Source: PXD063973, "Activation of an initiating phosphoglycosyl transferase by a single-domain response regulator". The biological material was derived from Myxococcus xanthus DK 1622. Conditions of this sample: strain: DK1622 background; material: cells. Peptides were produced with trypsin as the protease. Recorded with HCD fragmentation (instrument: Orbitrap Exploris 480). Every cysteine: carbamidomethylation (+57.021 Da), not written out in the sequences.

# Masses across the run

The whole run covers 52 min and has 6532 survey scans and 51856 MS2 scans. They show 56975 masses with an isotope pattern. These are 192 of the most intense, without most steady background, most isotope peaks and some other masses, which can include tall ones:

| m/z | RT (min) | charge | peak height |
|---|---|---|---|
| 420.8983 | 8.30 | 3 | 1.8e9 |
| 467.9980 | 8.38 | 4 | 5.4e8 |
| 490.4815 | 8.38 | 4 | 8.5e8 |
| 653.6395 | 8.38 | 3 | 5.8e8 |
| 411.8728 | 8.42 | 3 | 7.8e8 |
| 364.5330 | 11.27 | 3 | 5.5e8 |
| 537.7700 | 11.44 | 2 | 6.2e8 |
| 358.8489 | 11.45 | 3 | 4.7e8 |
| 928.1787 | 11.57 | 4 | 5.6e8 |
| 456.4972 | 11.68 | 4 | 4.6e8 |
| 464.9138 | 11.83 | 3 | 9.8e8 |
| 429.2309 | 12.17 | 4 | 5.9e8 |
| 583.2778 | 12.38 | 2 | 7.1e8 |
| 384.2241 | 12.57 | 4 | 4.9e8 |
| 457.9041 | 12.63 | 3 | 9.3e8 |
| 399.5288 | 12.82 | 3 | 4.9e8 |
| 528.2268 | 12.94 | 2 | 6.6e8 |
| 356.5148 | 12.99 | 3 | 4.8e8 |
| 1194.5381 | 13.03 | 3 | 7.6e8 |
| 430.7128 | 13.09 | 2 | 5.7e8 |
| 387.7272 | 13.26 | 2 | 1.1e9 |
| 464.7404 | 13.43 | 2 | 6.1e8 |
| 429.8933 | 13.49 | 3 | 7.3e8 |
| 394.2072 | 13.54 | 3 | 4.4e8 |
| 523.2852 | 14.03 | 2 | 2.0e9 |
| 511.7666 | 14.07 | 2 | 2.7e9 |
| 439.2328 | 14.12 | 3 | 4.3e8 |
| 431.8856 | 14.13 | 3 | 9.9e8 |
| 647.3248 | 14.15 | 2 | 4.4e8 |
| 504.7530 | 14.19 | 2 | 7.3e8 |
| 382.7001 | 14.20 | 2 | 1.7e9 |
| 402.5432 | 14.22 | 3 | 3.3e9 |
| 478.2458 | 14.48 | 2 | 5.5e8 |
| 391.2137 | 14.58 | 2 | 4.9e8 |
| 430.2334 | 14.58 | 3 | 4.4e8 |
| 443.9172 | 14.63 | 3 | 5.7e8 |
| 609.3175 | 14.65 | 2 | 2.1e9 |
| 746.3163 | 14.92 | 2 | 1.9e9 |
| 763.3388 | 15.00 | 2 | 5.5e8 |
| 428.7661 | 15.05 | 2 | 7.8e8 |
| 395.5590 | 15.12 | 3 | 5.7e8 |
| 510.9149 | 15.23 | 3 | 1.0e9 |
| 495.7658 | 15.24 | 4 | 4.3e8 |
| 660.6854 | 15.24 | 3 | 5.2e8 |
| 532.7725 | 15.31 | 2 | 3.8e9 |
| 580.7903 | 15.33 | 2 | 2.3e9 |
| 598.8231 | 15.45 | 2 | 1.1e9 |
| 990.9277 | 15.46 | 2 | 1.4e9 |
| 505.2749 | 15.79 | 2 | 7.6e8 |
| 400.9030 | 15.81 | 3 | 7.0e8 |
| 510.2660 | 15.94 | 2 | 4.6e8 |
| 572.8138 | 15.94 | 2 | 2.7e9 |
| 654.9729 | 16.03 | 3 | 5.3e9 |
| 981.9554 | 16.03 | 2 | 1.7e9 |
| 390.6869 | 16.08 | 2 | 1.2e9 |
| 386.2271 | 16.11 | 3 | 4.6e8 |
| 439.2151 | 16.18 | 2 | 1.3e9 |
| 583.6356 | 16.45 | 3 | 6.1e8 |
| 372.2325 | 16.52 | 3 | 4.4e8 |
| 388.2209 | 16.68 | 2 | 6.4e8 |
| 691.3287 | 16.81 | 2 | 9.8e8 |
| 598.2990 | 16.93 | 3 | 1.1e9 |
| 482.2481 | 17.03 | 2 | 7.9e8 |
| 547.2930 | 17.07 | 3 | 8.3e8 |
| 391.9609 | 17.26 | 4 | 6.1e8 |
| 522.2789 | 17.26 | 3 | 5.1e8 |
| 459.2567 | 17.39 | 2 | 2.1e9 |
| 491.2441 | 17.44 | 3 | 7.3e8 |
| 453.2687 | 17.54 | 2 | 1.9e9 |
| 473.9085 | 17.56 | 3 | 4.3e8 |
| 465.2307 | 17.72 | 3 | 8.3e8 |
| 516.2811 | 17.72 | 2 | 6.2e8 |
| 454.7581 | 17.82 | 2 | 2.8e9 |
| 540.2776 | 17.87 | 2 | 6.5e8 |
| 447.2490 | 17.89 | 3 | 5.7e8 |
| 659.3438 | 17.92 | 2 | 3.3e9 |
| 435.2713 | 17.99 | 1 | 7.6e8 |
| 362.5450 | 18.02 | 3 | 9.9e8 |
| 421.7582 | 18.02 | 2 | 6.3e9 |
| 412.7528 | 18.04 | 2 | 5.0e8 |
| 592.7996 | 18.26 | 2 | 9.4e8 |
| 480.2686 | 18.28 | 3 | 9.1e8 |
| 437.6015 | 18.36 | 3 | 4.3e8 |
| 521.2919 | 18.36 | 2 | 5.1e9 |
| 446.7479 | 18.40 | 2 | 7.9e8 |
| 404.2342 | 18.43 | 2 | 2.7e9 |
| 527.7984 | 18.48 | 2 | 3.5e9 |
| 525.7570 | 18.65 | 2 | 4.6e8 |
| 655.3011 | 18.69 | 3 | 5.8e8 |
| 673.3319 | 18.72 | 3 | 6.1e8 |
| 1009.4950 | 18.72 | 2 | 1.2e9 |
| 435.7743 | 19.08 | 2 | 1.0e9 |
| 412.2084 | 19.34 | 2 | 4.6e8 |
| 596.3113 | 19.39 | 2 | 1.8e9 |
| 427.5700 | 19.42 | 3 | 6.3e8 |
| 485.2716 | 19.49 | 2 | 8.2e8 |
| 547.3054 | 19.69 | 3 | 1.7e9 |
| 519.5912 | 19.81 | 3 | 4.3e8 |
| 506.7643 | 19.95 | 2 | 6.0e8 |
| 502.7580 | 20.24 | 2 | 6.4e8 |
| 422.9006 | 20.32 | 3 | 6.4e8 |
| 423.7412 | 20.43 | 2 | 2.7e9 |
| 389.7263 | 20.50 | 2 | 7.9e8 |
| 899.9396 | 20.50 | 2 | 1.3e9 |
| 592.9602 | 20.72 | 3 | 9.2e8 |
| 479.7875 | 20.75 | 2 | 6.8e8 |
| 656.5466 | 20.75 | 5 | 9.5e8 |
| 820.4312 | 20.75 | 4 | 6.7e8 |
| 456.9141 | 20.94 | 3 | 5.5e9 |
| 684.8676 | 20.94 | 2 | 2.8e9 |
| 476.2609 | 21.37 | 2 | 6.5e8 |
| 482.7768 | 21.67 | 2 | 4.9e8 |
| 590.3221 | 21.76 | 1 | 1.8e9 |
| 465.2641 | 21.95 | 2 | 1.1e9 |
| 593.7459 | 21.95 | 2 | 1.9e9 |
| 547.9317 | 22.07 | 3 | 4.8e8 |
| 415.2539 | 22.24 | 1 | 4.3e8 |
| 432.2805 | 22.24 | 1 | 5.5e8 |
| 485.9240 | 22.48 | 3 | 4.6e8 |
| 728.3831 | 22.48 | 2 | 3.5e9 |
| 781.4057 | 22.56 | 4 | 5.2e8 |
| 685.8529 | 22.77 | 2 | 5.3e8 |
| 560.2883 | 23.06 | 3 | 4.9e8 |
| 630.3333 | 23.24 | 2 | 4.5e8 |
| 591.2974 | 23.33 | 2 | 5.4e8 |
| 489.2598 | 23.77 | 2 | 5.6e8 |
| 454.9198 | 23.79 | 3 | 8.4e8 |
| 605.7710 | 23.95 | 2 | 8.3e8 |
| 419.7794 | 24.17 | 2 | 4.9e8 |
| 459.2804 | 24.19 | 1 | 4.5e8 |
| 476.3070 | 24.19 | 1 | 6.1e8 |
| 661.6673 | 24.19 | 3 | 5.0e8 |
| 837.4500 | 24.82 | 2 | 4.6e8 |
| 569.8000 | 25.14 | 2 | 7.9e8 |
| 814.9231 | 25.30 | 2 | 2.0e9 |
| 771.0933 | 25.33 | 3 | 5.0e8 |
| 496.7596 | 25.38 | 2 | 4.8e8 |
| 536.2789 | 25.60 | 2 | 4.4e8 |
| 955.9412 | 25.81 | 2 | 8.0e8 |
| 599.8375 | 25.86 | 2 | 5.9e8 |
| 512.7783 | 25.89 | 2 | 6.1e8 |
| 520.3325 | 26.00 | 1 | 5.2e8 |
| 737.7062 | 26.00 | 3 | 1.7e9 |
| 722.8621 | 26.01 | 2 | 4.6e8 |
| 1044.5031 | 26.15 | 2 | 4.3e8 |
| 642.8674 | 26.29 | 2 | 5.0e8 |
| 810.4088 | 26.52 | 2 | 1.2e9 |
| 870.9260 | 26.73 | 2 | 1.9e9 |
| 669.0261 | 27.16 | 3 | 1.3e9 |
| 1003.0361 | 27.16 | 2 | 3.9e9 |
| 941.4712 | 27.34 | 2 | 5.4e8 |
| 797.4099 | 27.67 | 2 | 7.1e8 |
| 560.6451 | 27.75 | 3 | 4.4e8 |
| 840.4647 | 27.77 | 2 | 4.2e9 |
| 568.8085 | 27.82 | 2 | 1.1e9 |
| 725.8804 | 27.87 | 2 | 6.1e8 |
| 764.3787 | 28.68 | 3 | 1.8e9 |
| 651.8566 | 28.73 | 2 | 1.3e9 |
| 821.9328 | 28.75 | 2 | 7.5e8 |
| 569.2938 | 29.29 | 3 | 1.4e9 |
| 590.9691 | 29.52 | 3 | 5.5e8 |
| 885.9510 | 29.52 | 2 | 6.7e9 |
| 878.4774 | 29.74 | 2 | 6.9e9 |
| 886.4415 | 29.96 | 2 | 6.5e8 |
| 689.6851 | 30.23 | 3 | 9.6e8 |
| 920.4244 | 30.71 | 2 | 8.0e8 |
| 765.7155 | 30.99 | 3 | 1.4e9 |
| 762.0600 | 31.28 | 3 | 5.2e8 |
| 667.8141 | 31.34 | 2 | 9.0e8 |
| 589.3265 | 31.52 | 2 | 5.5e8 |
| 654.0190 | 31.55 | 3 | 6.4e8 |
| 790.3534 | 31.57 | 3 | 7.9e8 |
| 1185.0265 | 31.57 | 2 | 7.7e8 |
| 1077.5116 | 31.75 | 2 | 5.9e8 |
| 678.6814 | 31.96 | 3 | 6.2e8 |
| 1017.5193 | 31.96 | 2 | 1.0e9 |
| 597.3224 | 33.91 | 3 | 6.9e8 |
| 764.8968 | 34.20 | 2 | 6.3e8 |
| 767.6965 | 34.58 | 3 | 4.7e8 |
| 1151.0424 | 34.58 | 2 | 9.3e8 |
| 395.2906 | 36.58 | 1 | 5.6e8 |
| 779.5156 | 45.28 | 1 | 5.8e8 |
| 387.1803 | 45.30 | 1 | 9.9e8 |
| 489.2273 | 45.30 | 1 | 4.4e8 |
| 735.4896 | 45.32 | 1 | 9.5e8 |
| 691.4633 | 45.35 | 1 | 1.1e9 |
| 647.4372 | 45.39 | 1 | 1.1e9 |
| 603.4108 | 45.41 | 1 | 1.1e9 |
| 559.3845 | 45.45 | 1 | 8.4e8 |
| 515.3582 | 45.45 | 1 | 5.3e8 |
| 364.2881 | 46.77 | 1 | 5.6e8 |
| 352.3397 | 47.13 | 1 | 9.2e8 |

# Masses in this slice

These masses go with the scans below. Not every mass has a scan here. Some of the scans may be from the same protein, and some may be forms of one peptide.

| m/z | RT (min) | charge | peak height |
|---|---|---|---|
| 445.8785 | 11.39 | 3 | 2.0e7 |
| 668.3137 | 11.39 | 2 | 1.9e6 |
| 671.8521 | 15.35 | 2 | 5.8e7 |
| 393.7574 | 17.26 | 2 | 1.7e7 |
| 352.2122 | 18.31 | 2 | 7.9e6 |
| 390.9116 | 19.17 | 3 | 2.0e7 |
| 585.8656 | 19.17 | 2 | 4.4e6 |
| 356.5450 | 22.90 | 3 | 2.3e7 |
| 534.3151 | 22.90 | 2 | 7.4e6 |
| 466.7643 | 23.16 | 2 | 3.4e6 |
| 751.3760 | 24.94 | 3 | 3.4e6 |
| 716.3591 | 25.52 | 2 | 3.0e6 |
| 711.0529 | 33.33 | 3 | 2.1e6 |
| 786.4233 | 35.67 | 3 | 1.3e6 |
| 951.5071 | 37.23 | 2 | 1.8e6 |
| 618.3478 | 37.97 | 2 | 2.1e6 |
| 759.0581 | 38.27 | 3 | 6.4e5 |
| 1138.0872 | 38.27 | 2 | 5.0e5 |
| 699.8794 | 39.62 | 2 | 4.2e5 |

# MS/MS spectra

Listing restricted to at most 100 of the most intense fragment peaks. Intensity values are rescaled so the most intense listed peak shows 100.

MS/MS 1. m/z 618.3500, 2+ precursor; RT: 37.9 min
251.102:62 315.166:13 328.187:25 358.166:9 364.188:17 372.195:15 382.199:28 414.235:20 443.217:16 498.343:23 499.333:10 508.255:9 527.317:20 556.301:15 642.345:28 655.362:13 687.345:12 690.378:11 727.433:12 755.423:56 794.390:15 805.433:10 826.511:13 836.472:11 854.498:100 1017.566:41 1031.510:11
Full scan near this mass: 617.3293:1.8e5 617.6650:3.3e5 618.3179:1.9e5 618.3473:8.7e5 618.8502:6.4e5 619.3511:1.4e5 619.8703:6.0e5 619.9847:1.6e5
Best candidate: AKDVLDLVYSL (confident, 99%)
Assigned peaks:
- int YS, 251.102
- b(3), 315.166
- int DVL, 328.187
- y(3)-H2O, 364.188
- y(3), 382.199
- b(4), 414.235
- b(5), 527.317
- b(6), 642.345
- a(7), 727.433
- b(7), 755.423
- b(8), 854.498
- b(9), 1017.566

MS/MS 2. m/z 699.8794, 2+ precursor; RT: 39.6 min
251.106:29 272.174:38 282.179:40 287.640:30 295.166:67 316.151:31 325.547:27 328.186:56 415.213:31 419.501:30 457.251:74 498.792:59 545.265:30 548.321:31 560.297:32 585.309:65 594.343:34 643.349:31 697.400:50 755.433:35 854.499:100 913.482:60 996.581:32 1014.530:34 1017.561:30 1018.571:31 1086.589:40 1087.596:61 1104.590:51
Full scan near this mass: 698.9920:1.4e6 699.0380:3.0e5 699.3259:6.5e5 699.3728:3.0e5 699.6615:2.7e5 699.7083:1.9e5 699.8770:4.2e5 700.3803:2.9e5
Compared with scan 1, this peptide measures about 163.06 Da heavier. Shared peaks include scan 1's b(7), b(8) and b(9). Shifted by that mass: scan 1's y(3) to 545.265 (y(4) here).
Best candidate: AKDVLDLVYSLY (fairly confident, 85%)
Assigned peaks:
- y(2), 295.166
- int DVL, 328.186
- y(4), 545.265
- b(7), 755.433
- b(8), 854.499
- b(9), 1017.561
- b(9) isotope, 1018.571
- b(10)-H2O, 1086.589
- b(10), 1104.590

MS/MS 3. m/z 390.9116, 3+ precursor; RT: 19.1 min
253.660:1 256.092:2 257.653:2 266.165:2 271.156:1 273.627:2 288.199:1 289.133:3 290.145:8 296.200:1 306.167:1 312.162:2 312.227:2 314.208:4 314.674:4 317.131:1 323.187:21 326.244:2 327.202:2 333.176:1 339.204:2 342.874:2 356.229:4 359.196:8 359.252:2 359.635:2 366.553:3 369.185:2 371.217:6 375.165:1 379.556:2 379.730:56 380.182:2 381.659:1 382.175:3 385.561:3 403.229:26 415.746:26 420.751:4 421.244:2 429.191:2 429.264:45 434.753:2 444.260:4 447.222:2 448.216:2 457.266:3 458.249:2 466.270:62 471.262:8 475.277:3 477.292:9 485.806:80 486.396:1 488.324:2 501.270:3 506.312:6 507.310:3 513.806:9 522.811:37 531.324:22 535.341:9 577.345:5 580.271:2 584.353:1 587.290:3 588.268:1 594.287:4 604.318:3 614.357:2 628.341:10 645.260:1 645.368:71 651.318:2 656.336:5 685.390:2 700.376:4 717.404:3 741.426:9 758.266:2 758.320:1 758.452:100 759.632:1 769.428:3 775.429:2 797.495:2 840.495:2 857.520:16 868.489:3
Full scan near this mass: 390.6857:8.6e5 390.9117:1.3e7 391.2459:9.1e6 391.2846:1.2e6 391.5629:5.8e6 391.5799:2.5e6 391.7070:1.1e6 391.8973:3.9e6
Best candidate: TVLVINKIDR (confident, 99%)
Assigned peaks:
- y(4)-NH3^2+, 257.653
- y(4)^2+, 266.165
- y(2), 290.145
- b(3)-H2O, 296.200
- int VLV, 312.227
- b(3), 314.208
- y(5)-NH3^2+, 314.674
- y(5)^2+, 323.187
- int LVI, 326.244
- int VIN, 327.202
- int INK, 356.229
- y(6)-NH3^2+, 371.217
- y(6)^2+, 379.730
- y(3), 403.229
- y(7)-NH3^2+, 420.751
- y(7)^2+, 429.264
- y(8)-NH3^2+, 477.292
- y(8)^2+, 485.806
- y(4), 531.324
- y(9)^2+, 535.341
- y(5)-NH3, 628.341
- y(5), 645.368
- y(6)-NH3, 741.426
- y(6), 758.452
- y(7)-NH3, 840.495
- y(7), 857.520

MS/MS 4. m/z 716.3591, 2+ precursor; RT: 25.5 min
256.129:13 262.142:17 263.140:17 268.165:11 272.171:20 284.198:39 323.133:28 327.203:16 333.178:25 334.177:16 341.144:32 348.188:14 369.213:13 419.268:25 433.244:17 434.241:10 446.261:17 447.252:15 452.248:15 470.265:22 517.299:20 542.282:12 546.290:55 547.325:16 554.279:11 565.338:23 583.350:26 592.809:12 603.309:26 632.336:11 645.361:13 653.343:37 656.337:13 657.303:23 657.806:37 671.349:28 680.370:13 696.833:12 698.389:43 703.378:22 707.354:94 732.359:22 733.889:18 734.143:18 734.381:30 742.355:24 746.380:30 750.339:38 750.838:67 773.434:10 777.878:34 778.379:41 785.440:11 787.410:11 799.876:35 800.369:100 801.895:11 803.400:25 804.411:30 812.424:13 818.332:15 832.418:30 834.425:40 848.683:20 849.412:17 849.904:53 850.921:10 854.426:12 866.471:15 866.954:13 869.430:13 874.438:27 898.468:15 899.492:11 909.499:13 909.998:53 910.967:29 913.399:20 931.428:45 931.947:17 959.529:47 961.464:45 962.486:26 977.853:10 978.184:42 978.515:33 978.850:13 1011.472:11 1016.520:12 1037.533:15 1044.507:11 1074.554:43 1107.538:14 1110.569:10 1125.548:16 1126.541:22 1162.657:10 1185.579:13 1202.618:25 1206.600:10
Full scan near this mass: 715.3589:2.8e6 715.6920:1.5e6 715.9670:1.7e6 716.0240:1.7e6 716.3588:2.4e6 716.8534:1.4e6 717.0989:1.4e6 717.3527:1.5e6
Best candidate: QTQLEEWALADK (confident, 99%)
Assigned peaks:
- y(2), 262.142
- y(3), 333.178
- b(3)-NH3, 341.144
- y(4), 446.261
- y(5), 517.299
- y(10)-H2O^2+, 592.809
- y(6), 703.378
- parent-H2O^2+, 707.354
- y(7), 832.418
- y(8), 961.464
- y(9), 1074.554
- y(10)-NH3, 1185.579
- y(10), 1202.618

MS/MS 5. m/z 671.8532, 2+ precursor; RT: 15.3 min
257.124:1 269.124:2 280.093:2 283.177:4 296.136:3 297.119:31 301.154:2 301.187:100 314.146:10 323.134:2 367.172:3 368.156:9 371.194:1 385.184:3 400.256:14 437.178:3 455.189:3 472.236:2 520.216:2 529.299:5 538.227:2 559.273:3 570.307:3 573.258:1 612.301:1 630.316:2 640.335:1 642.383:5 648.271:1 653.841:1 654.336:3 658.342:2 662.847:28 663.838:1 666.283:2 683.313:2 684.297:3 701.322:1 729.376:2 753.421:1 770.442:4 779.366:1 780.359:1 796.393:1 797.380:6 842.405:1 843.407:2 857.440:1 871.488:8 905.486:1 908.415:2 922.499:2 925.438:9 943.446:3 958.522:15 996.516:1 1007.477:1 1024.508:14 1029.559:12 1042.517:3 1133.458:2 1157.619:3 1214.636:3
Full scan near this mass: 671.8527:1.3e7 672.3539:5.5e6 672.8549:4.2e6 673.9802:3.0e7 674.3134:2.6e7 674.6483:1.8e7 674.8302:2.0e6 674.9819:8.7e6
Best candidate: QGQASTQLEVPGK (confident, 99%)
Assigned peaks:
- int GQA, 257.124
- y(3)-H2O, 283.177
- b(3)-H2O, 296.136
- b(3)-NH3, 297.119
- y(3), 301.187
- b(3), 314.146
- b(4)-H2O, 367.172
- b(4)-NH3, 368.156
- int QLE, 371.194
- b(4), 385.184
- y(4), 400.256
- b(5)-NH3, 455.189
- y(5), 529.299
- y(11)-H2O^2+, 570.307
- b(6), 573.258
- y(6), 642.383
- parent-H2O^2+, 662.847
- b(7)-H2O, 683.313
- b(7)-NH3, 684.297
- b(7), 701.322
- y(7)-NH3, 753.421
- y(7), 770.442
- b(8)-H2O, 796.393
- b(8)-NH3, 797.380
- y(8), 871.488
- b(9)-H2O, 925.438
- b(9), 943.446
- y(9), 958.522
- b(10)-H2O, 1024.508
- y(10), 1029.559
- b(10), 1042.517
- y(11), 1157.619
- y(12), 1214.636

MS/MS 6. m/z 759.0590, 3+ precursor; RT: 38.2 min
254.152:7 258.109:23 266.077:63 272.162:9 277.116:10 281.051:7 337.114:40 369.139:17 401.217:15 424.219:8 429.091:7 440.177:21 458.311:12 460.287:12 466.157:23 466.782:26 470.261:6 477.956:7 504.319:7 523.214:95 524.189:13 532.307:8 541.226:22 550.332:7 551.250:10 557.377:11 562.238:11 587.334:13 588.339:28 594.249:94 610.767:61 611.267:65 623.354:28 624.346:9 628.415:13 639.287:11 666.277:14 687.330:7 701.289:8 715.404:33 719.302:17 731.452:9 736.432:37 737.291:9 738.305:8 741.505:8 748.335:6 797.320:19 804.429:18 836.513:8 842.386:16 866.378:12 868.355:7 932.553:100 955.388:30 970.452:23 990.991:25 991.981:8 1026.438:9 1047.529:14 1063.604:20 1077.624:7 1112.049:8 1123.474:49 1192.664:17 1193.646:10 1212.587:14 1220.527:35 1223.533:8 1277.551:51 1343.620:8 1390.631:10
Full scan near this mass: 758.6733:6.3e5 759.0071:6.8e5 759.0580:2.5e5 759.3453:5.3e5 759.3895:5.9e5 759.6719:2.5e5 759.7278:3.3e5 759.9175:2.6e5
Best candidate: IDLGADEQQLEMPVLYTIAR (fairly confident, 90%)
Assigned peaks:
- y(4), 460.287
- y(8)^2+, 466.782
- b(5), 470.261
- y(9)^2+, 532.307
- y(5), 623.354
- y(6), 736.432
- b(8), 842.386
- y(8), 932.553
- b(9), 970.452
- y(9), 1063.604
- b(11), 1212.587
- b(12), 1343.620

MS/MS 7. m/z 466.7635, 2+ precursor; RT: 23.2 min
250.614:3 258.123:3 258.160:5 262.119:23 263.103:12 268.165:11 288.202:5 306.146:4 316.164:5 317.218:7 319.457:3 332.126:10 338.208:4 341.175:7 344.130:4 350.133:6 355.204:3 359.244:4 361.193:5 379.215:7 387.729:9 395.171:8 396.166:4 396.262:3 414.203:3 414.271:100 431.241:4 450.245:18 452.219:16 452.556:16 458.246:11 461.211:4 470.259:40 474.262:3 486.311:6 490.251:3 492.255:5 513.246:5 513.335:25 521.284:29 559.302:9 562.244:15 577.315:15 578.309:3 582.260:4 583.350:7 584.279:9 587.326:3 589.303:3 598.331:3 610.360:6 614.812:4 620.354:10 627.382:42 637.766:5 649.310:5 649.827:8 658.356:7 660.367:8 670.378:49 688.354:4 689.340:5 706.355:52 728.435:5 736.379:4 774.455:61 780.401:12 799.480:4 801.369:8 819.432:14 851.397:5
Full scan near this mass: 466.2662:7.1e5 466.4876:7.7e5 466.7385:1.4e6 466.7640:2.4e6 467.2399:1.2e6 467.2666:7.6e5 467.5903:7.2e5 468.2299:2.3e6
Best candidate: SAFNVPGIK (confident, 99%)
Assigned peaks:
- int PGI, 268.165
- b(3), 306.146
- y(3), 317.218
- y(7)-NH3^2+, 379.215
- y(7)^2+, 387.729
- y(4)-H2O, 396.262
- y(4), 414.271
- parent-NH3^2+, 458.246
- y(5), 513.335
- y(6)-NH3, 610.360
- y(6), 627.382
- y(7), 774.455

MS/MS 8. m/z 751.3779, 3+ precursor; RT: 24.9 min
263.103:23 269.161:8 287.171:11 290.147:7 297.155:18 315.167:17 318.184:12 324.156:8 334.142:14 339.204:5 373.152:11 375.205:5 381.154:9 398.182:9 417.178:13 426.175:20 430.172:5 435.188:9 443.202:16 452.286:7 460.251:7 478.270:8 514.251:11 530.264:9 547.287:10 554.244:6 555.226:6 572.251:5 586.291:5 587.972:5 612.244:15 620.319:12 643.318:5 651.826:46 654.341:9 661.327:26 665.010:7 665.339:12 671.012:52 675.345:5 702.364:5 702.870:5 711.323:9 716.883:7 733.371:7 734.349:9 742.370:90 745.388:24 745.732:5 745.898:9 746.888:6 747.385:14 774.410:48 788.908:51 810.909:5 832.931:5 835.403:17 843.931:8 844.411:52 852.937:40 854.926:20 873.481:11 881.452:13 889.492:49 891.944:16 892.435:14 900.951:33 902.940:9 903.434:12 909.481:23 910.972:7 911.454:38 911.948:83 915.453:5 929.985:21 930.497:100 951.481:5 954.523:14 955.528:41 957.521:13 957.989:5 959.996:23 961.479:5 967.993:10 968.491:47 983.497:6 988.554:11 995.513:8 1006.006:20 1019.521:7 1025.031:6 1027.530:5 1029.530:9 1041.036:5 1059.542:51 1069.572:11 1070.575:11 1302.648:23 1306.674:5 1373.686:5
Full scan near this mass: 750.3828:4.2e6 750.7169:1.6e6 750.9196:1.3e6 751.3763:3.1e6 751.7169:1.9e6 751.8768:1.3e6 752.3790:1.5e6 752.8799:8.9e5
Best candidate: DFATLQSGGAGTAARPEFLGTGK (fairly confident, 90%)
Assigned peaks:
- b(2), 263.103
- y(3)-H2O, 287.171
- int FLG, 318.184
- b(3), 334.142
- b(4)-H2O, 417.178
- b(4), 435.188
- b(5)-H2O, 530.264
- y(15)^2+, 716.883
- b(16)-H2O^2+, 742.370
- y(16)^2+, 745.388
- y(17)^2+, 788.908
- y(18)-H2O^2+, 843.931
- y(18)^2+, 852.937
- y(19)^2+, 909.481
- y(20)-NH3^2+, 951.481
- y(20)^2+, 959.996
- y(21)^2+, 995.513

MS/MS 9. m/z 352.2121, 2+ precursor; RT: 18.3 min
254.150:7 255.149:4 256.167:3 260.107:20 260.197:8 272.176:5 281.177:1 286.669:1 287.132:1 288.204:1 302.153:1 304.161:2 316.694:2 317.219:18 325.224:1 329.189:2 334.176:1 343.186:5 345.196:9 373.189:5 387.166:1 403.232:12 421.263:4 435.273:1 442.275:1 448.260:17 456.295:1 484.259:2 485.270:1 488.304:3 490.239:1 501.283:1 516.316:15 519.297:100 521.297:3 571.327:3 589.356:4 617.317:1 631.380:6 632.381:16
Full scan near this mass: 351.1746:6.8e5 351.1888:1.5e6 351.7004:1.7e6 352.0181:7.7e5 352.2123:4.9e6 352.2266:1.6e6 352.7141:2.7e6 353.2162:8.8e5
Best candidate: ALAMGLK (confident, 99%)
Assigned peaks:
- b(3), 256.167
- int AMG, 260.107
- y(2), 260.197
- int MGL, 302.153
- y(6)^2+, 316.694
- y(3), 317.219
- int LAMG, 373.189
- y(4), 448.260
- y(5), 519.297
- y(6), 632.381

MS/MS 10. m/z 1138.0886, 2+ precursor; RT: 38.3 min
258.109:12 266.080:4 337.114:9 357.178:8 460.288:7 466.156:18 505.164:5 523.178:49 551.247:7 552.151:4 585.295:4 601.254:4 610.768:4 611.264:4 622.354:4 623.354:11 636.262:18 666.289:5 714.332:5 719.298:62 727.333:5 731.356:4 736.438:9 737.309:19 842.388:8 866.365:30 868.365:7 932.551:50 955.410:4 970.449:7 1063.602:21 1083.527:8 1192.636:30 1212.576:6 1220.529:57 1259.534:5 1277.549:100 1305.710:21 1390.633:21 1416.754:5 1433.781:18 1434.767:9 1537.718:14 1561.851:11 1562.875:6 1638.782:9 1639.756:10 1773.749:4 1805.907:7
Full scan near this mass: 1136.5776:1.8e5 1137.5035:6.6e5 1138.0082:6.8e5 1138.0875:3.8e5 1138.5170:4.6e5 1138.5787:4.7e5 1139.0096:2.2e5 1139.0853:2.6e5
Same neutral mass as scan 6, at another charge and at about the same time. The peaks in common include scan 6's b(8), b(9), b(11), y(4), y(5), y(6), y(8) and y(9).
Best candidate: IDLGADEQQLEMPVLYTIAR (confident, 99%)
Assigned peaks:
- int DLGA, 357.178
- y(4), 460.288
- b(6), 585.295
- y(5), 623.354
- b(7), 714.332
- y(6), 736.438
- b(8), 842.388
- y(8), 932.551
- b(9), 970.449
- y(9), 1063.602
- b(10), 1083.527
- y(10), 1192.636
- b(11), 1212.576
- y(11), 1305.710
- y(12)-NH3, 1416.754
- y(12), 1433.781
- y(13), 1561.851
- y(15), 1805.907

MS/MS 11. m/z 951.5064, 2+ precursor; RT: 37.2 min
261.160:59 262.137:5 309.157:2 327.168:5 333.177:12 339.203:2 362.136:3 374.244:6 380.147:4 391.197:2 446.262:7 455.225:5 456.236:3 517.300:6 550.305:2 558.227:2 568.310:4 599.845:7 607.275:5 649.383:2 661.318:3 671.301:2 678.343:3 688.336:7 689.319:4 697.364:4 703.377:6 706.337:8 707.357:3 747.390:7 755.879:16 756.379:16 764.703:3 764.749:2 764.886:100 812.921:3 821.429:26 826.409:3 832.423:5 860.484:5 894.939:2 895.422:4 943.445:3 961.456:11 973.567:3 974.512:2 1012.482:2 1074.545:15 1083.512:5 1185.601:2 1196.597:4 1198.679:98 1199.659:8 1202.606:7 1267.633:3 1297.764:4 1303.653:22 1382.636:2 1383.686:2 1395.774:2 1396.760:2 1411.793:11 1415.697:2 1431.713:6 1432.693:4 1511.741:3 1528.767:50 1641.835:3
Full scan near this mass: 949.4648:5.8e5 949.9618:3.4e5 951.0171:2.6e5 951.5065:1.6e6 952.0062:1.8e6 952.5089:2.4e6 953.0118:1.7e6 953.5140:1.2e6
Relative to scan 4, the neutral mass is about 470.29 Da heavier. Recurring here: that scan's y(3), y(4), y(5), y(6), y(7), y(8), y(9) and y(10).
Best candidate: LFLPQTQLEEWALADK (confident, 99%)
Assigned peaks:
- b(2), 261.160
- y(2), 262.137
- int PQT-H2O, 309.157
- int PQT, 327.168
- y(3), 333.177
- int LPQ, 339.203
- b(3), 374.244
- y(4), 446.262
- int PQTQ, 455.225
- y(5), 517.300
- int PQTQL, 568.310
- y(6), 703.377
- y(12)-H2O^2+, 707.357
- y(13)-H2O^2+, 755.879
- y(13)-NH3^2+, 756.379
- y(13)^2+, 764.886
- y(14)-NH3^2+, 812.921
- y(14)^2+, 821.429
- y(7), 832.423
- y(8)-H2O, 943.445
- y(8), 961.456
- y(9), 1074.545
- y(10), 1202.606
- y(11), 1303.653
- y(12), 1431.713
- y(13)-NH3, 1511.741
- y(13), 1528.767

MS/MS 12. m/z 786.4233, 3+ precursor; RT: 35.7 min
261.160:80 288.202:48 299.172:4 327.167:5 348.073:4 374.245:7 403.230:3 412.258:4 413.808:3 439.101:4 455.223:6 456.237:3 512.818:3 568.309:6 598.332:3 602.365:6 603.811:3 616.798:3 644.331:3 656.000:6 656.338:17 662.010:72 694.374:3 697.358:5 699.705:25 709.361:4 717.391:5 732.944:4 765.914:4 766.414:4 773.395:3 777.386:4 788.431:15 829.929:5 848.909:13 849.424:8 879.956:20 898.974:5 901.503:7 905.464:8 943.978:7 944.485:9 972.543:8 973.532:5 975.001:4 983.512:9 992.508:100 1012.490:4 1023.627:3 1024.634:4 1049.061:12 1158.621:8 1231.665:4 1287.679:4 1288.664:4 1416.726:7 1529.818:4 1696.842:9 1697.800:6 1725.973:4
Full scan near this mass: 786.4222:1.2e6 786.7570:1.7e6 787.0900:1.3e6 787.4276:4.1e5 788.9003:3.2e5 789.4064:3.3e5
Compared with scan 11, the neutral mass is about 455.25 Da heavier. The peaks in common include that scan's b(2) and b(3). Shifted by that mass: scan 11's y(2) to 717.391 (y(6) here), y(3) to 788.431 (y(7) here), y(4) to 901.503 (y(8) here), y(5) to 972.543 (y(9) here), y(6) to 1158.621 (y(10) here).
Best candidate: LFLPQTQLEEWALADKADLR (confident, 99%)
Assigned peaks:
- b(2), 261.160
- y(2), 288.202
- int PQT, 327.167
- b(3), 374.245
- y(3), 403.230
- int PQTQ, 455.223
- int PQTQL, 568.309
- y(5), 602.365
- y(11)^2+, 644.331
- y(17)^3+, 662.010
- y(18)^3+, 699.705
- y(6), 717.391
- y(7), 788.431
- y(15)^2+, 879.956
- y(8), 901.503
- y(16)^2+, 943.978
- y(16)^2+ isotope, 944.485
- y(9), 972.543
- y(17)-H2O^2+, 983.512
- y(17)^2+, 992.508
- y(18)^2+, 1049.061
- y(10), 1158.621
- y(11), 1287.679
- y(12), 1416.726
- y(13), 1529.818

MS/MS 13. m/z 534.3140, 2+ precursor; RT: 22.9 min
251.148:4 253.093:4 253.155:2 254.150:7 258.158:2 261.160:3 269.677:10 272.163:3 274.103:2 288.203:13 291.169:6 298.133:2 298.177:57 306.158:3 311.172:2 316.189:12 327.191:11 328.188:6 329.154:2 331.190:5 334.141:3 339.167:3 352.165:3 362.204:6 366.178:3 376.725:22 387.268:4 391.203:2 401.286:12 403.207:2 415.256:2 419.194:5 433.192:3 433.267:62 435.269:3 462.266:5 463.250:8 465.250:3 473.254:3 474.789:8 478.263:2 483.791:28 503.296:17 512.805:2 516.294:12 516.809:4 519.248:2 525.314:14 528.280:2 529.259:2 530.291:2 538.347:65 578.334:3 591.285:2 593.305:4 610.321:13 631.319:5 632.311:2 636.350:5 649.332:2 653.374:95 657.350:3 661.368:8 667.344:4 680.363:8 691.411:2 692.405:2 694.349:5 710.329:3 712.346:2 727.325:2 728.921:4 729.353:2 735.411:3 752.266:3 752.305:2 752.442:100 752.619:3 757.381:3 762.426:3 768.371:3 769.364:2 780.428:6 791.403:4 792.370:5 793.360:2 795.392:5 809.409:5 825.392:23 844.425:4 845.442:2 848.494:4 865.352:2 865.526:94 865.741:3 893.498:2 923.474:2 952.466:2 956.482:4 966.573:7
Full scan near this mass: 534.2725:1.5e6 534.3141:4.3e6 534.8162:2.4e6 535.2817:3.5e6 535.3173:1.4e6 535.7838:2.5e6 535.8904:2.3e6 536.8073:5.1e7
Best candidate: TTLVDHLLR (confident, 99%)
Assigned peaks:
- int HL, 251.148
- int DH, 253.093
- y(4)^2+, 269.677
- y(2), 288.203
- b(3)-H2O, 298.177
- b(3), 316.189
- y(5)^2+, 327.191
- int LVD, 328.188
- int VDH, 352.165
- int DHL, 366.178
- y(6)^2+, 376.725
- y(3), 401.286
- b(4), 415.256
- y(7)^2+, 433.267
- int LVDH, 465.250
- y(8)-H2O^2+, 474.789
- y(8)^2+, 483.791
- parent-H2O^2+, 525.314
- y(4), 538.347
- y(5)-NH3, 636.350
- b(6)-H2O, 649.332
- y(5), 653.374
- b(6), 667.344
- y(6)-NH3, 735.411
- y(6), 752.442
- b(7), 780.428
- y(7)-NH3, 848.494
- y(7), 865.526
- y(8), 966.573
Likely also present: VQKGDIDSFFTASGK (3+), giving y(3) 291.169, y(4) 362.204, y(5) 463.250, b(5) 528.280, y(6) 610.321, y(8) 844.425

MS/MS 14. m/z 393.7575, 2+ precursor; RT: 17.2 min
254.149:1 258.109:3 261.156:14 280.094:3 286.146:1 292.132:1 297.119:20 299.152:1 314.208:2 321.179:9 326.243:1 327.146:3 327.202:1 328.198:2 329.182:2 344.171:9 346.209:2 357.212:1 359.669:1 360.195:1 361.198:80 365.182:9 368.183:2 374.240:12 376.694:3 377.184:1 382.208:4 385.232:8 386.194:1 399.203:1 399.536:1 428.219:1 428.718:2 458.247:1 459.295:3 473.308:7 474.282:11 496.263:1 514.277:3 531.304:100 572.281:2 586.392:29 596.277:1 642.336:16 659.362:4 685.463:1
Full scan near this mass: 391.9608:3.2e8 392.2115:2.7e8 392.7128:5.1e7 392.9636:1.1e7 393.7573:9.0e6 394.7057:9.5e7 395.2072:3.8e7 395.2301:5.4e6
Against scan 3, the neutral mass is about 384.21 Da lighter. Recurring here: scan 3's b(3). Moved by the same mass: that scan's y(5) to 261.156 (y(2) here), y(6) to 374.240 (y(3) here), y(7) to 473.308 (y(4) here).
Best candidate: TVLVINK (fairly confident, 85%)
Assigned peaks:
- y(2), 261.156
- b(3), 314.208
- y(3)-NH3, 357.212
- y(3), 374.240
- y(4), 473.308
- y(5), 586.392
- y(6), 685.463

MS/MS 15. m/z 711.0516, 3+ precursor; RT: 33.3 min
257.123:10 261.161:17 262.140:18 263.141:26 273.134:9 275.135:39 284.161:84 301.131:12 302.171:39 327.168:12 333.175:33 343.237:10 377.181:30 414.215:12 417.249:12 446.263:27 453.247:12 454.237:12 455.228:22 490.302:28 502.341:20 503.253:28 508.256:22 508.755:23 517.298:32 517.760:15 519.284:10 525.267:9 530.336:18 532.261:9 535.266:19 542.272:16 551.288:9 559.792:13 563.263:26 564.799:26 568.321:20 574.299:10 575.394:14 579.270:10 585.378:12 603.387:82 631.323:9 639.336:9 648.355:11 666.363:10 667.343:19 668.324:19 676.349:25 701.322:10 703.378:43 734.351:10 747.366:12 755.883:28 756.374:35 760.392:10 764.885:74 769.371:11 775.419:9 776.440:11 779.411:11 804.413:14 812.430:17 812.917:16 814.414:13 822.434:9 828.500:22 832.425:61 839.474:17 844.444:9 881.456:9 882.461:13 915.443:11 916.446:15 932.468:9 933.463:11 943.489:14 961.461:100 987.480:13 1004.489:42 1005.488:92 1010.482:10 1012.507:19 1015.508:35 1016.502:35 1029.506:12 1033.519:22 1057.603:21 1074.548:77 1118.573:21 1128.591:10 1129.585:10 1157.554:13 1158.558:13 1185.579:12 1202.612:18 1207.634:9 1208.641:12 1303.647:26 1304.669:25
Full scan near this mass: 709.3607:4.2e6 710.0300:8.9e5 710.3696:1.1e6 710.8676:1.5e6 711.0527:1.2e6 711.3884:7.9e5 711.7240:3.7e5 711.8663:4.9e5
Compared with scan 11, the neutral mass is about 229.13 Da heavier. Shared peaks include scan 11's y(5), y(6), y(7), y(8), y(9), y(10), y(11) and y(13)^2+. Shifted by that mass: scan 11's b(2) to 490.302 (b(4) here), b(3) to 603.387 (b(5) here).
Best candidate: TKLFLPQTQLEEWALADK (confident, 99%)
Assigned peaks:
- y(2), 262.140
- int PQT, 327.168
- y(3), 333.175
- b(3), 343.237
- y(4), 446.263
- int PQTQ, 455.228
- b(4), 490.302
- int KLFL, 502.341
- y(5), 517.298
- a(5), 575.394
- b(5)-H2O, 585.378
- b(5), 603.387
- y(6), 703.378
- y(13)-H2O^2+, 755.883
- y(13)-NH3^2+, 756.374
- y(13)^2+, 764.885
- y(14)-H2O^2+, 812.430
- y(14)-NH3^2+, 812.917
- y(7)-H2O, 814.414
- b(7), 828.500
- y(7), 832.425
- y(8), 961.461
- b(9), 1057.603
- y(9), 1074.548
- y(10)-NH3, 1185.579
- y(10), 1202.612
- y(11), 1303.647

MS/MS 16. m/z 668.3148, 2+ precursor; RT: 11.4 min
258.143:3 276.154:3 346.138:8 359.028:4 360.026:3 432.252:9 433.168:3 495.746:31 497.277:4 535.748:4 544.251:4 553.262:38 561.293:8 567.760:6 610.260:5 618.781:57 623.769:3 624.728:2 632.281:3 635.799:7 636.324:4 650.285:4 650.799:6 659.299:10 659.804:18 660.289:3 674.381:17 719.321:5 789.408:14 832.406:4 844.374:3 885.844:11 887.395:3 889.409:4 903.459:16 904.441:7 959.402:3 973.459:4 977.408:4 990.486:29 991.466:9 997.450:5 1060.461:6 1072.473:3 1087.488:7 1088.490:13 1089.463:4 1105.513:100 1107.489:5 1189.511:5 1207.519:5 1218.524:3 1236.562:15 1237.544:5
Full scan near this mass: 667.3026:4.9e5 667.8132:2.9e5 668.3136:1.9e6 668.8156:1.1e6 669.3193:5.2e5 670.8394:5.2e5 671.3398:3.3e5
Best candidate: VMDSNDLEREK (confident, 99%)
Assigned peaks:
- y(2)-H2O, 258.143
- y(2), 276.154
- b(3), 346.138
- y(3), 432.252
- b(4), 433.168
- y(8)^2+, 495.746
- y(9)-H2O^2+, 544.251
- y(9)^2+, 553.262
- y(4), 561.293
- y(10)-NH3^2+, 610.260
- y(10)^2+, 618.781
- parent-H2O^2+, 659.299
- parent-NH3^2+, 659.804
- y(5), 674.381
- y(6), 789.408
- y(7), 903.459
- y(8)-NH3, 973.459
- y(8), 990.486
- b(9), 1060.461
- y(9)-H2O, 1087.488
- y(9)-NH3, 1088.490
- y(9), 1105.513
- b(10), 1189.511
- y(10)-H2O, 1218.524
- y(10), 1236.562

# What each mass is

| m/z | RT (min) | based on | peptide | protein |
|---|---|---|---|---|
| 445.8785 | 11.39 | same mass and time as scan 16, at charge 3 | VMDSNDLEREK | typA |
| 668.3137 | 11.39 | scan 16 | VMDSNDLEREK | typA |
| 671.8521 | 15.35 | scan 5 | QGQASTQLEVPGK | typA |
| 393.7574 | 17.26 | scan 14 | TVLVINK | typA |
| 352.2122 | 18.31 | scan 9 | ALAMGLK | typA |
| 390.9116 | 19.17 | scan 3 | TVLVINKIDR | typA |
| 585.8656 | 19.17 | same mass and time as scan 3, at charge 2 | TVLVINKIDR | typA |
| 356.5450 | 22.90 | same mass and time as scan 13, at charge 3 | TTLVDHLLR | typA |
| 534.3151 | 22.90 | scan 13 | TTLVDHLLR | typA |
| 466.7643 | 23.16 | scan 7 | SAFNVPGIK | DNA 3'-5' helicase II (A0AAE6G3R7) |
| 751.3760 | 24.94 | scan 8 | DFATLQSGGAGTAARPEFLGTGK | a variant or close relative of DNA 3'-5' helicase II (A0AAE6G3R7) |
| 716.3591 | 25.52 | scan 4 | QTQLEEWALADK | Uncharacterized protein (Q1D901) |
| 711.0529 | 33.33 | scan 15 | TKLFLPQTQLEEWALADK | Uncharacterized protein (Q1D901) |
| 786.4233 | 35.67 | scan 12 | LFLPQTQLEEWALADKADLR | Uncharacterized protein (Q1D901) |
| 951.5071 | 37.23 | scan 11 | LFLPQTQLEEWALADK | Uncharacterized protein (Q1D901) |
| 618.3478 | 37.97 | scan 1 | AKDVLDLVYSL | typA |
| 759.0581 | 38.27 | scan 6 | IDLGADEQQLEMPVLYTIAR | typA |
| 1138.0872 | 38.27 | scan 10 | IDLGADEQQLEMPVLYTIAR | typA |
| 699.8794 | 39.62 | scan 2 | AKDVLDLVYSLY | typA |

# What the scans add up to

- Scans 1, 2, 3, 5, 6, 9, 10, 13, 14 and 16: 9 peptides of Large ribosomal subunit assembly factor BipA (typA, Q1D6Z7). These scans cover residues 21-29, 44-54, 118-134 and 139-183 of its 615 residues.
- Scans 4, 11, 12 and 15: 4 peptides of Uncharacterized protein (MXAN_2653, Q1D901). These scans cover residues 29-50 of its 153 residues.
- Scans 7 and 8: 2 peptides of DNA 3'-5' helicase II (BHS09_27440, A0AAE6G3R7) or of its close relatives.